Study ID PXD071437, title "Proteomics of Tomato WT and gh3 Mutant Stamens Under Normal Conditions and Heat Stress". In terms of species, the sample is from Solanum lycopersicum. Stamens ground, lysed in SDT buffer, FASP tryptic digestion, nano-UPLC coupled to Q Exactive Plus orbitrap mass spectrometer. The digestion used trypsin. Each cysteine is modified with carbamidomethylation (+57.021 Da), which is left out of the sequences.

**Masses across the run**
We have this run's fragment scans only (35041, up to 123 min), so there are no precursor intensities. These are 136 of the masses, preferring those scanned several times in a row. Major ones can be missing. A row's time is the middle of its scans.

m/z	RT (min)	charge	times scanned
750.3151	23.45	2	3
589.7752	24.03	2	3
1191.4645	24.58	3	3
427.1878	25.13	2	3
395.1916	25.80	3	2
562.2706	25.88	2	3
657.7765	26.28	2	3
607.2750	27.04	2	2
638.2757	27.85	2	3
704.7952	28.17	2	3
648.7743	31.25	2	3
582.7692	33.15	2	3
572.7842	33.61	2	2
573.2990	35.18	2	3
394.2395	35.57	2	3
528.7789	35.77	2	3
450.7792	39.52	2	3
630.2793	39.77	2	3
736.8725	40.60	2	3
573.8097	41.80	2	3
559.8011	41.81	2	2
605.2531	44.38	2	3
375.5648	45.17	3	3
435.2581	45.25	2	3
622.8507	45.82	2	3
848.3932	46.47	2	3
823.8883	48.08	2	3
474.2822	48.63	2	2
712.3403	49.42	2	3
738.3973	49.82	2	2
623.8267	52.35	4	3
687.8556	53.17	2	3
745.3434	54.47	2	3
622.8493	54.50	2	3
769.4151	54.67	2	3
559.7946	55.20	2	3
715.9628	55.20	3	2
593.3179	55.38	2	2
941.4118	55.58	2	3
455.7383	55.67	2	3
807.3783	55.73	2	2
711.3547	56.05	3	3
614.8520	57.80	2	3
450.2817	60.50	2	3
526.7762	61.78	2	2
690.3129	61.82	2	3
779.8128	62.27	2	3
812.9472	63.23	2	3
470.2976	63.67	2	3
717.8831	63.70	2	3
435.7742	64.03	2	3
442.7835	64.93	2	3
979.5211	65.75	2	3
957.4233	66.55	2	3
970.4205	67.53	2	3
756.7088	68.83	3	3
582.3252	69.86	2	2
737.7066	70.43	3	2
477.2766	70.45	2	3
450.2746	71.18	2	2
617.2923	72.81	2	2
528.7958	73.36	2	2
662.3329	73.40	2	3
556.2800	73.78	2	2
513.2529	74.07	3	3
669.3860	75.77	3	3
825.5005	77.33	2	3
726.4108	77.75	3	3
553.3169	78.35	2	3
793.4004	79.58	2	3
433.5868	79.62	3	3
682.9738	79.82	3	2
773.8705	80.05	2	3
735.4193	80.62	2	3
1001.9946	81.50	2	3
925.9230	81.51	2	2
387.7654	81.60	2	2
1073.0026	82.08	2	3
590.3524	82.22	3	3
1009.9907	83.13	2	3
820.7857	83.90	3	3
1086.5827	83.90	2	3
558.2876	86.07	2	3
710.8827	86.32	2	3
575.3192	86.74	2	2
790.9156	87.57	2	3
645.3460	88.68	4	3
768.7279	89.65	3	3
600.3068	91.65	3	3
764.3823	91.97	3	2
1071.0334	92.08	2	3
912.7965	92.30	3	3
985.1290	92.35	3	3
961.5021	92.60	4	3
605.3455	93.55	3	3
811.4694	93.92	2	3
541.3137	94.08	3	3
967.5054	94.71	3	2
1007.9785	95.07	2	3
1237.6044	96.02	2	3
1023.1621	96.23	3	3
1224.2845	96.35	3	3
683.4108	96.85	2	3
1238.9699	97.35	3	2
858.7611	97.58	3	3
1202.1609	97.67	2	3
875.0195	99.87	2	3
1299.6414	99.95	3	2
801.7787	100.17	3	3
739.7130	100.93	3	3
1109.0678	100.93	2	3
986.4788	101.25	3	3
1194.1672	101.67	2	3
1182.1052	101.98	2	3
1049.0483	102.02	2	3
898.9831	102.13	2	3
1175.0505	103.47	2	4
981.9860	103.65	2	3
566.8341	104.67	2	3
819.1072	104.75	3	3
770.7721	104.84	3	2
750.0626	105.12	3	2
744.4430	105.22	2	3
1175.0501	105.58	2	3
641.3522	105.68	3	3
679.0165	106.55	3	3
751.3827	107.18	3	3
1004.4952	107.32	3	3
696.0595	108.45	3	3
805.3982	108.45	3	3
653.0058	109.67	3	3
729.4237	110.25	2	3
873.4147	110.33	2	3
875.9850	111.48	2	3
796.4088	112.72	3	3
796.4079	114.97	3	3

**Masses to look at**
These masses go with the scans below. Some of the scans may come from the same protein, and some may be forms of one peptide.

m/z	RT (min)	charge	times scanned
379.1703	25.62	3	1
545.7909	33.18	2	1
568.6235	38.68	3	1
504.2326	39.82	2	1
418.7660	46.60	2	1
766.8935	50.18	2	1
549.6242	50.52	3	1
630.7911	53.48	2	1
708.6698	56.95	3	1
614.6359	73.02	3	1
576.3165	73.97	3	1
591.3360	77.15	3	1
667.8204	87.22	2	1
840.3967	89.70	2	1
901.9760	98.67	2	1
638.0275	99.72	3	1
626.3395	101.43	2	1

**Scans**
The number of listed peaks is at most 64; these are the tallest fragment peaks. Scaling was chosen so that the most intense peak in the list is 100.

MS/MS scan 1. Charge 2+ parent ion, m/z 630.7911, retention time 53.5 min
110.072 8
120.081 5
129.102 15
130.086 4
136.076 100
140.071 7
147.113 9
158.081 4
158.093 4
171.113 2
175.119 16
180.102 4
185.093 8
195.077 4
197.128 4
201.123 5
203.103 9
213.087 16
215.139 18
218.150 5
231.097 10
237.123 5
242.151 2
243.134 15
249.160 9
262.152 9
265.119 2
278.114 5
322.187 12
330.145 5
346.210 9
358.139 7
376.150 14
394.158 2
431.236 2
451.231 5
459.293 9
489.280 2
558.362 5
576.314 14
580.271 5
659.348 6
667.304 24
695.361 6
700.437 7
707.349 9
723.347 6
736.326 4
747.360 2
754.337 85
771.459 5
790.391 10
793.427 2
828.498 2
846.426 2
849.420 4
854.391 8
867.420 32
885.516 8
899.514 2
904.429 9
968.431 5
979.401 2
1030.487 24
Ion assignments:
- y1, 175.119
- y2, 322.187
- y3, 451.231
- y4, 580.271
- y5, 667.304
- y6, 754.337
- y7, 867.420
- y8, 1030.487
- b2, 231.097
- b3, 394.158
- y1-NH3, 158.093
- y6-H2O, 736.326
- b2-H2O, 213.087
- b3-H2O, 376.150
- a2, 203.103
- internal-LS, 201.123
- internal-TY-CO, 237.123
- internal-TY, 265.119
- F immonium, 120.081
- Y immonium, 136.076
Best hit: ETYLSSEEFR
Reliability: 0.99
Apparently also in the isolation window: IELM[+15.9949]KNDM[+15.9949]GGAAAVLGAAK, charge 3, m/z 631.33; its peaks: y1 147.113, y2 218.150, b2 243.134, y4 346.210, y5 459.293, y6 558.362, y8 700.437, y10 828.498, y11 885.516

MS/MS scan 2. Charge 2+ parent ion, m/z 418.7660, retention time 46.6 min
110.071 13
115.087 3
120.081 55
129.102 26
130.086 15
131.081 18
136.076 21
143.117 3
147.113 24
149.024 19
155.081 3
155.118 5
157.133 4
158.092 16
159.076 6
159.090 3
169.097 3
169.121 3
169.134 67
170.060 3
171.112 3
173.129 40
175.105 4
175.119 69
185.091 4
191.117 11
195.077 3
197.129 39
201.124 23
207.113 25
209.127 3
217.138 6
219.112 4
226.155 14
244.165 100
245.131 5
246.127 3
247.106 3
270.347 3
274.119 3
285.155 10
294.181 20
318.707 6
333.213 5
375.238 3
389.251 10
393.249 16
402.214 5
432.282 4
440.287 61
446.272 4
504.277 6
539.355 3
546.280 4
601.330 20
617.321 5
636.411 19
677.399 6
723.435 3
Ion assignments:
- y1, 147.113
- y2, 244.165
- y4, 440.287
- y5, 539.355
- y6, 636.411
- y6++, 318.707
- y7, 723.435
- b2, 201.124
- y1-H2O, 129.102
- y1-NH3, 130.086
- y2-H2O, 226.155
- a2, 173.129
- internal-PVP, 294.181
- internal-PVPV, 393.249
Best hit: LSPVPVPK
Reliability: 0.99

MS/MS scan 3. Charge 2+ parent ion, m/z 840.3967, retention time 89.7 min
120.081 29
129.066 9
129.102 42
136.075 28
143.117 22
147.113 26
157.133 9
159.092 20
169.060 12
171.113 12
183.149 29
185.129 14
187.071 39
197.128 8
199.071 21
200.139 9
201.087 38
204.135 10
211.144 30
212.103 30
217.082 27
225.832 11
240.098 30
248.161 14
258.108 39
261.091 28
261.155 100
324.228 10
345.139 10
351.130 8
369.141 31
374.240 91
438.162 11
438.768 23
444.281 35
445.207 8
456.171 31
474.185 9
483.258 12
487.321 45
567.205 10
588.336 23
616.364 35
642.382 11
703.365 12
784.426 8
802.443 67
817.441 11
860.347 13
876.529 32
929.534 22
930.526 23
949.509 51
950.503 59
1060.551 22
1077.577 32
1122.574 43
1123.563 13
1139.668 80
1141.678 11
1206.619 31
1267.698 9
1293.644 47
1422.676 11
Ion assignments:
- y1, 147.113
- y2, 204.135
- y3, 261.155
- y4, 374.240
- y5, 487.321
- y6, 616.364
- y7, 802.443
- y8, 949.509
- y9, 1077.577
- y10, 1206.619
- y11, 1293.644
- y12, 1422.676
- b2, 187.071
- b3, 258.108
- b5, 474.185
- y1-H2O, 129.102
- y7-H2O, 784.426
- y9-NH3, 1060.551
- b2-H2O, 169.060
- b3-H2O, 240.098
- b4-H2O, 369.141
- b5-H2O, 456.171
- b8-H2O, 860.347
- internal-GA, 129.066
- internal-LG-CO, 143.117
- internal-LG, 171.113
- internal-ES-H2O, 199.071
- internal-AE, 201.087
- internal-ES, 217.082
- internal-SEQ, 345.139
- F immonium, 120.081
- W immonium, 159.092
Best hit: EGAESEQFWEILGGK
Reliability: 0.99

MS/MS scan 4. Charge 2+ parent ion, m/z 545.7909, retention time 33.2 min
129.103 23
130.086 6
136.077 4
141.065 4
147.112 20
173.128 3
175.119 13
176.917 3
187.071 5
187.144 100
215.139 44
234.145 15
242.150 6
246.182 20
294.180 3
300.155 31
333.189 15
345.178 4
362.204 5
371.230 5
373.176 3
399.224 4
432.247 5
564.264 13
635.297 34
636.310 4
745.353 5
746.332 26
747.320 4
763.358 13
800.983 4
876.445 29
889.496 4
Ion assignments:
- y1, 147.112
- y2, 234.145
- y3, 362.204
- y5, 564.264
- y6, 635.297
- y7, 763.358
- y8, 876.445
- b2, 215.139
- y1-H2O, 129.103
- y1-NH3, 130.086
- y3-NH3, 345.178
- y7-H2O, 745.353
- y7-NH3, 746.332
- y7-H2O++, 373.176
- a2, 187.144
- internal-LQ, 242.150
Best hit: TLLQASDQSK
Reliability: 0.99

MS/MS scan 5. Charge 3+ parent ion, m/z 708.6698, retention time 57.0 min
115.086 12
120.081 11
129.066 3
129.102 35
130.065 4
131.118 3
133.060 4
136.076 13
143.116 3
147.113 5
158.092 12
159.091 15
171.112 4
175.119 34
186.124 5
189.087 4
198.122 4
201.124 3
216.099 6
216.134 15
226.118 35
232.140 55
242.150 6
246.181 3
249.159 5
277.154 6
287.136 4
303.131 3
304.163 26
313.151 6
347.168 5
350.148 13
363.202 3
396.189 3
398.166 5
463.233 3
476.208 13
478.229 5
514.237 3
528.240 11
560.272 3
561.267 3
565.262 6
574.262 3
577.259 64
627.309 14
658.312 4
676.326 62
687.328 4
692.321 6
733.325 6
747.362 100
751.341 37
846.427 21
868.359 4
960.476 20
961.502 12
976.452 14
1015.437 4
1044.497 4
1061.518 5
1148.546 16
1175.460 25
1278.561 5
Ion assignments:
- y1, 175.119
- y2, 232.140
- y3, 347.168
- y4, 476.208
- y5, 577.259
- y6, 676.326
- y7, 747.362
- y8, 846.427
- y9, 960.476
- y10, 1061.518
- y11, 1148.546
- y13++, 687.328
- b2, 216.134
- b3, 363.202
- b4, 478.229
- b5, 565.262
- b6, 751.341
- b8, 976.452
- b11, 1278.561
- y1-NH3, 158.092
- y6-H2O, 658.312
- y10-NH3, 1044.497
- b2-H2O, 198.122
- b6-H2O, 733.325
- b10-NH3++, 574.262
- internal-VA-CO, 143.116
- internal-VA, 171.112
- internal-ST, 189.087
- internal-VT, 201.124
- internal-QS, 216.099
- internal-PQ, 226.118
- internal-STN, 303.131
- internal-PQS, 313.151
- internal-PQSTN, 528.240
- internal-PQSTNV, 627.309
- F immonium, 120.081
- W immonium, 159.091
Best hit: SKFDSWPQSTNVAVTEDGR
Reliability: 0.99

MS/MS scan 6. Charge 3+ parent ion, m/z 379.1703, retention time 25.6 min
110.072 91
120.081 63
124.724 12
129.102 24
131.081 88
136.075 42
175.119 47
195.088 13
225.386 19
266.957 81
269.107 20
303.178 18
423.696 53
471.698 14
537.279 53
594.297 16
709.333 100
Ion assignments:
- y1, 175.119
- y2, 303.178
- y4, 537.279
- y6, 709.333
- y7++, 423.696
- a2, 131.081
- internal-HG, 195.088
- internal-MH, 269.107
- H immonium, 110.072
- F immonium, 120.081
Best hit: SAMHGDSFQR
Reliability: 0.99

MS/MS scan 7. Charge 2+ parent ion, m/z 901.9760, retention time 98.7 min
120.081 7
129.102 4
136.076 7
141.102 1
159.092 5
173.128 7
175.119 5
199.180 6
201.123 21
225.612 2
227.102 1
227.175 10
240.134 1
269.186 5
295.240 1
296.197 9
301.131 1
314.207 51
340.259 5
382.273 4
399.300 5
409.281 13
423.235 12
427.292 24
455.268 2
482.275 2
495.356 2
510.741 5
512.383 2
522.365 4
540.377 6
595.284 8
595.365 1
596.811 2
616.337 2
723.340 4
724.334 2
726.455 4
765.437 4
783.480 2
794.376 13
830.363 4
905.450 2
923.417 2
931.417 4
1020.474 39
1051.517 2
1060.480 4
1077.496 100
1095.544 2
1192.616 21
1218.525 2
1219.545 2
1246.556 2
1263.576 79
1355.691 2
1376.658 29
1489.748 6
Ion assignments:
- y1, 175.119
- y11, 1376.658
- y12, 1489.748
- b3, 314.207
- b4, 427.292
- b3-H2O, 296.197
- b4-H2O, 409.281
- a4, 399.300
Best hit: LTVIENRCTDAIEIR
Reliability: 0.25

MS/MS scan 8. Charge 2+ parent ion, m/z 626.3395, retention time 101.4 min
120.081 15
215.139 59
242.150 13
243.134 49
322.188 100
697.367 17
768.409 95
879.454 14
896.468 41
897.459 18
Ion assignments:
- y2, 322.188
- y5, 697.367
- y6, 768.409
- y7, 896.468
- b2, 243.134
- a2, 215.139
- internal-LQ, 242.150
- F immonium, 120.081
Best hit: ELLQAFLDFR
Reliability: 0.99

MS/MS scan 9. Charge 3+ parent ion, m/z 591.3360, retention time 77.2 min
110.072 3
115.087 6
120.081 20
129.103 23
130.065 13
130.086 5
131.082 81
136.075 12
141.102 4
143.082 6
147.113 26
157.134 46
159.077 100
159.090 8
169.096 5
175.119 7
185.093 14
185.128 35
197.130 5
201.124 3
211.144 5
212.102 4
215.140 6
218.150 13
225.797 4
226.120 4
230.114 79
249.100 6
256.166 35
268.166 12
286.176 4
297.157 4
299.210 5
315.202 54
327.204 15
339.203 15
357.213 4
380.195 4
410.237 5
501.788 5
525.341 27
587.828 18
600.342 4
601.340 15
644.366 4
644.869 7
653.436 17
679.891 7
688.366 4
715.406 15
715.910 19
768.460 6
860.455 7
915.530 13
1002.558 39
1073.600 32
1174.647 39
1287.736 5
Ion assignments:
- y1, 147.113
- y2, 218.150
- y3, 315.202
- y5, 525.341
- y6, 653.436
- y7, 768.460
- y8, 915.530
- y9, 1002.558
- y9++, 501.788
- y10, 1073.600
- y11, 1174.647
- y11++, 587.828
- y12, 1287.736
- y12++, 644.366
- y13++, 679.891
- y14++, 715.406
- b2, 159.077
- b3, 230.114
- y1-H2O, 129.103
- y1-NH3, 130.086
- y2-NH3, 201.124
- b3-H2O, 212.102
- a2, 131.082
- internal-AA-CO, 115.087
- internal-PA-CO, 141.102
- internal-AA, 143.082
- internal-AI-CO, 157.134
- internal-PA, 169.096
- internal-AI, 185.128
- internal-LT-H2O, 197.130
- internal-PL, 211.144
- internal-LT, 215.140
- internal-AAI, 256.166
- internal-ALT-H2O, 268.166
- internal-ALT, 286.176
- internal-AAIA, 327.204
- internal-AALT, 357.213
- F immonium, 120.081
- y14++ M+1, 715.910
Best hit: SAAIAALTASFDKPLPAK
Reliability: 0.99

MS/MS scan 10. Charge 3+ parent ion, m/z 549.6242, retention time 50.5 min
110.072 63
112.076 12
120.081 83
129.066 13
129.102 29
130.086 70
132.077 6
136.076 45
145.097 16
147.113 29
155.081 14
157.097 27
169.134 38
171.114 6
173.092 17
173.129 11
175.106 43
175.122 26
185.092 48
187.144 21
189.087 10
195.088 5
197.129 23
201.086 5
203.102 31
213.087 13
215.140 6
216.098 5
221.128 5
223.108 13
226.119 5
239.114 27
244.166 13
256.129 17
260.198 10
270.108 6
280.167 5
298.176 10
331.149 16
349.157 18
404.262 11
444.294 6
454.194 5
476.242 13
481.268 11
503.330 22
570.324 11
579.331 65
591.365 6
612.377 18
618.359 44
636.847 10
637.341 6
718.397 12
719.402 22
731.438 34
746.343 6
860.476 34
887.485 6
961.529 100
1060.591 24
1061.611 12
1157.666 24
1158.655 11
Ion assignments:
- y1, 175.122
- y3, 404.262
- y4, 503.330
- y5, 618.359
- y6, 731.438
- y7, 860.476
- y8, 961.529
- y8++, 481.268
- y9, 1060.591
- y10, 1157.666
- y10++, 579.331
- y11++, 636.847
- b2, 203.102
- y10-H2O++, 570.324
- b2-H2O, 185.092
- b3-H2O, 256.129
- a2, 175.106
- internal-TA-CO, 145.097
- internal-TA-H2O, 155.081
- internal-PV-CO, 169.134
- internal-TA, 173.092
- internal-PV, 197.129
- internal-DP, 213.087
- internal-PVT-H2O, 280.167
- internal-PVT, 298.176
Best hit: TTATDPVTEIDVTKR
Reliability: 0.99

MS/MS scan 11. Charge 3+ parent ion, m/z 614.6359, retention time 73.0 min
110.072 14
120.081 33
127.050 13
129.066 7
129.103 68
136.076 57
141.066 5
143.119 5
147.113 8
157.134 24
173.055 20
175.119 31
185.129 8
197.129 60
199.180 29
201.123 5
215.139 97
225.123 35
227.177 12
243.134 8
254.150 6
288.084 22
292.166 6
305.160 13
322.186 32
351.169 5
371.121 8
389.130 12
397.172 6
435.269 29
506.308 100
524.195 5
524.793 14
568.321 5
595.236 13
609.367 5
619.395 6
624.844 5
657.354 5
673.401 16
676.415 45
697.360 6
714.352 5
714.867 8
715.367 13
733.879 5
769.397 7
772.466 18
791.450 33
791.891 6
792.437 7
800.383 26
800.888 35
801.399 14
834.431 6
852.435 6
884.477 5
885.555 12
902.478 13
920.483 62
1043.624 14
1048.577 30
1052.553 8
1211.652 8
Ion assignments:
- y1, 175.119
- y2, 322.186
- y3, 435.269
- y4, 506.308
- y5, 619.395
- y6, 676.415
- y7, 791.450
- y8, 920.483
- y9, 1048.577
- y9++, 524.793
- y10, 1211.652
- y12++, 714.352
- y14++, 800.383
- b2, 243.134
- y2-NH3, 305.160
- y8-H2O, 902.478
- b2-H2O, 225.123
- b4-H2O, 397.172
- a2, 215.139
- internal-IA-CO, 157.134
- internal-GD, 173.055
- internal-IA, 185.129
- internal-GDD, 288.084
- internal-YK, 292.166
- internal-GDDT, 389.130
- F immonium, 120.081
- Y immonium, 136.076
- y14++ M+1, 800.888
Best hit: ELGDDTYKEDGIALFR
Reliability: 0.99

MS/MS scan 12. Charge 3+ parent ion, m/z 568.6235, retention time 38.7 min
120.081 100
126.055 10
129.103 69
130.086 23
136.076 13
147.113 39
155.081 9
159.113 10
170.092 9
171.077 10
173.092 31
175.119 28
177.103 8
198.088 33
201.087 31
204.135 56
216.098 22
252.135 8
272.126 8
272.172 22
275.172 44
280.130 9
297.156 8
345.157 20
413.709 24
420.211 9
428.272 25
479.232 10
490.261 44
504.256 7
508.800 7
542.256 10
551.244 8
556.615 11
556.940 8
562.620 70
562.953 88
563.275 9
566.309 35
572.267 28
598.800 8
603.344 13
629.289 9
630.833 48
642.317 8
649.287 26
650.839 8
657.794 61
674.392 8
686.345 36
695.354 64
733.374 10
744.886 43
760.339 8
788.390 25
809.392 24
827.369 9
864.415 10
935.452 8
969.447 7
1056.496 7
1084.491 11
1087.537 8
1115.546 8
Ion assignments:
- y1, 147.113
- y2, 204.135
- y3, 275.172
- y5, 490.261
- y6, 603.344
- y10++, 508.800
- y11++, 566.309
- y12++, 630.833
- y13++, 695.354
- y14++, 744.886
- b2, 216.098
- y1-H2O, 129.103
- y1-NH3, 130.086
- y13-H2O++, 686.345
- b2-H2O, 198.088
- b3-H2O, 297.156
- b10-NH3, 1084.491
- b10-H2O++, 542.256
- b11-H2O++, 598.800
- b12-H2O++, 642.317
- prec-H2O+++, 562.620
- prec-NH3+++, 562.953
Best hit: QSVEEDRVSAISQAGK
Reliability: 0.99

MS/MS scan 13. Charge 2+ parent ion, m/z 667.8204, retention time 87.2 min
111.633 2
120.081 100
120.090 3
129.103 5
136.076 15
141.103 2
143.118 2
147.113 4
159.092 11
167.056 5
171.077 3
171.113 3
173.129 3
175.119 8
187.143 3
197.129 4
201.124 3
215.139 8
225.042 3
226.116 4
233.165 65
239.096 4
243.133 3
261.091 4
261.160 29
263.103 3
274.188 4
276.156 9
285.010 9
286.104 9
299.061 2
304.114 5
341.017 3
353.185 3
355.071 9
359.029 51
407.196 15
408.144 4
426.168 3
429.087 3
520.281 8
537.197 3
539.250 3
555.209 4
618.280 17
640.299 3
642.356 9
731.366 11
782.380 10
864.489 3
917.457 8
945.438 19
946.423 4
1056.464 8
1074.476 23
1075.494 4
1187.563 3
Ion assignments:
- y1, 147.113
- y2, 276.156
- y3, 407.196
- y4, 520.281
- y6, 782.380
- y7, 945.438
- y8, 1074.476
- y9, 1187.563
- b2, 261.160
- y1-H2O, 129.103
- y8-H2O, 1056.464
- a2, 233.165
- internal-LE-CO, 215.139
- internal-LE, 243.133
- internal-ME, 261.091
- internal-DF, 263.103
- internal-YDF, 426.168
- internal-YDFL, 539.250
- internal-EYDF, 555.209
- F immonium, 120.081
- Y immonium, 136.076
Best hit: FLEYDFLMEK
Reliability: 0.99

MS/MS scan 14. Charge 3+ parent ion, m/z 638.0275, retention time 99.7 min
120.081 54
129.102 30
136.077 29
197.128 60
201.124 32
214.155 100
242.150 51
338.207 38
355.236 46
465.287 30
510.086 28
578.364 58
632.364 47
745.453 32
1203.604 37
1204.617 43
Ion assignments:
- y5, 632.364
- y6, 745.453
- y10, 1203.604
- b2, 242.150
- b3, 355.236
- y1-H2O, 129.102
- b3-NH3, 338.207
- b4-H2O, 465.287
- b5-H2O, 578.364
- a2, 214.155
- y10 M+1, 1204.617
Best hit: QILQLIEEEALEIKDK
Reliability: 0.90

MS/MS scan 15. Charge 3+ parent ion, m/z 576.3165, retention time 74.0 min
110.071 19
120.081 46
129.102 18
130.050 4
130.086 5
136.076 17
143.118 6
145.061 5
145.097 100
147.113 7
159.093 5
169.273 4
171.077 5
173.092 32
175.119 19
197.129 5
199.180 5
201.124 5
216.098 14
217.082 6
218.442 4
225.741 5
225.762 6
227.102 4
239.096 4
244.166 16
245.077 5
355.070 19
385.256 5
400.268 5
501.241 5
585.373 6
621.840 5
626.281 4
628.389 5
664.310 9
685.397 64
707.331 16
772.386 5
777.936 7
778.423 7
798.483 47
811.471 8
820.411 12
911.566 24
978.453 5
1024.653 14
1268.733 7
Ion assignments:
- y1, 147.113
- y2, 244.166
- y3, 400.268
- y6, 685.397
- y7, 798.483
- y8, 911.566
- y9, 1024.653
- y11, 1268.733
- y15++, 777.936
- b2, 173.092
- y1-H2O, 129.102
- y1-NH3, 130.086
- a2, 145.097
- internal-SG, 145.061
- internal-ASG, 216.098
- internal-DE-CO, 217.082
- internal-DE, 245.077
Best hit: TASGAADELLLGLDRPK
Reliability: 0.99

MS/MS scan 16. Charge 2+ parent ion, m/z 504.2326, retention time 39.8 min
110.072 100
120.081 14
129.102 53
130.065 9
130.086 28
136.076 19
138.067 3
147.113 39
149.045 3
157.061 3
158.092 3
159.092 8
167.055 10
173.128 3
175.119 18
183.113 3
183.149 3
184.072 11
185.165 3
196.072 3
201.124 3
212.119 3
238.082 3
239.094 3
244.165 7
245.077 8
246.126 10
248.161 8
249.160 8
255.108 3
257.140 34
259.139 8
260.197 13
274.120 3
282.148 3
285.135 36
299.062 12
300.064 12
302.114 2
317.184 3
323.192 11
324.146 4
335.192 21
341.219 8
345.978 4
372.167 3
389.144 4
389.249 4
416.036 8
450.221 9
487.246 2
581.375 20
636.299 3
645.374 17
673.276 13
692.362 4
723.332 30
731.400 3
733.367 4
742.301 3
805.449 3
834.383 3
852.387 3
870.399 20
Ion assignments:
- y1, 147.113
- y2, 248.161
- y3, 335.192
- y4, 450.221
- y5, 636.299
- y6, 723.332
- y7, 870.399
- b2, 285.135
- b3, 372.167
- b5, 673.276
- y1-H2O, 129.102
- y1-NH3, 130.086
- y3-H2O, 317.184
- y7-H2O, 852.387
- b6-H2O, 742.301
- a2, 257.140
- internal-SW-CO, 246.126
- internal-SW, 274.120
- internal-WD, 302.114
- internal-SWD, 389.144
- H immonium, 110.072
- F immonium, 120.081
- W immonium, 159.092
Best hit: HFSWDSTK
Reliability: 0.99

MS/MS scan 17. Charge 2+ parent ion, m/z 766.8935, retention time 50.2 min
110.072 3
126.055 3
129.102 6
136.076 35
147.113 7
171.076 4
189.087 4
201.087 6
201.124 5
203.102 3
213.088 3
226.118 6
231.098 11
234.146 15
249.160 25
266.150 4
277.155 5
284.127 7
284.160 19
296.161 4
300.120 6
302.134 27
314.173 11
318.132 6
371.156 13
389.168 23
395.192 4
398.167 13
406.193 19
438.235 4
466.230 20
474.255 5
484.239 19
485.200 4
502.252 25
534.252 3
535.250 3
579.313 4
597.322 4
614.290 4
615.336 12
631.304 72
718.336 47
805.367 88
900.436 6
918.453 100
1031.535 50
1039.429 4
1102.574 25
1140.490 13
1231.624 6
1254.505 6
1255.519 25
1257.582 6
Ion assignments:
- y1, 147.113
- y2, 234.146
- y4, 406.193
- y5, 534.252
- y6, 631.304
- y7, 718.336
- y8, 805.367
- y9, 918.453
- y10, 1031.535
- y11, 1102.574
- y12, 1231.624
- b2, 201.124
- b5, 502.252
- b6, 615.336
- y1-H2O, 129.102
- y4-NH3, 389.168
- y9-H2O, 900.436
- b3-H2O, 284.160
- b5-H2O, 484.239
- b6-H2O, 597.322
- a5, 474.255
- internal-ST-H2O, 171.076
- internal-ST, 189.087
- internal-EA, 201.087
- internal-TE-CO, 203.102
- internal-TE-H2O, 213.088
- internal-PQ, 226.118
- internal-TE, 231.098
- internal-TEA-H2O, 284.127
- internal-EAI-H2O, 296.161
- internal-STE-H2O, 300.120
- internal-TEA, 302.134
- internal-EAI, 314.173
- internal-STE, 318.132
- internal-PQGD, 398.167
- internal-PQGDS, 485.200
Best hit: LSTEAIISSPQGDSK
Reliability: 0.99

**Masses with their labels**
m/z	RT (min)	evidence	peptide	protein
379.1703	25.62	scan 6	SAMHGDSFQR	HP domain-containing protein (A0A3Q7EWB6)
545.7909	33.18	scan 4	TLLQASDQSK	HP domain-containing protein (A0A3Q7EWB6)
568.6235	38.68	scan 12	QSVEEDRVSAISQAGK	HP domain-containing protein (A0A3Q7EWB6)
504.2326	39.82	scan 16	HFSWDSTK	HP domain-containing protein (A0A3Q7EWB6)
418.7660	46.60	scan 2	LSPVPVPK	HP domain-containing protein (A0A3Q7EWB6)
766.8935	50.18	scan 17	LSTEAIISSPQGDSK	HP domain-containing protein (A0A3Q7EWB6)
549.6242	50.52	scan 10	TTATDPVTEIDVTKR	HP domain-containing protein (A0A3Q7EWB6)
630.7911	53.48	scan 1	ETYLSSEEFR	HP domain-containing protein (A0A3Q7EWB6)
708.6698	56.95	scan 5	SKFDSWPQSTNVAVTEDGR	HP domain-containing protein (A0A3Q7EWB6)
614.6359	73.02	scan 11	ELGDDTYKEDGIALFR	HP domain-containing protein (A0A3Q7EWB6)
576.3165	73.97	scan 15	TASGAADELLLGLDRPK	HP domain-containing protein (A0A3Q7EWB6)
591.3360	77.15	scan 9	SAAIAALTASFDKPLPAK	HP domain-containing protein (A0A3Q7EWB6)
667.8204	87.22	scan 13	FLEYDFLMEK	HP domain-containing protein (A0A3Q7EWB6)
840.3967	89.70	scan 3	EGAESEQFWEILGGK	HP domain-containing protein (A0A3Q7EWB6)
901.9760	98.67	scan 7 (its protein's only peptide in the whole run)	LTVIENRCTDAIEIR (only a guess)	Uncharacterized protein (A0A3Q7IK74), if the peptide is right (rests on one peptide)
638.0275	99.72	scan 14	QILQLIEEEALEIKDK	DNA gyrase subunit A, chloroplastic/mitochondrial (A0A3Q7EN27)
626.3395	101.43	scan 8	ELLQAFLDFR	DNA gyrase subunit A, chloroplastic/mitochondrial (A0A3Q7EN27)

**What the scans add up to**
- Scans 1, 2, 3, 4, 5, 6, 9, 10, 11, 12, 13, 15, 16 and 17: 14 peptides of HP domain-containing protein (LOC101259383, A0A3Q7EWB6). These scans cover residues 29-36, 306-322, 339-357, 405-414, 444-459, 508-523, 592-606, 684-693, 715-732, 829-846, 863-877 and 921-945 of its 973 residues.
- Scans 8 and 14: 2 peptides of DNA gyrase subunit A, chloroplastic/mitochondrial (LOC101251225, A0A3Q7EN27). These scans cover residues 447-456 and 561-576 of its 953 residues.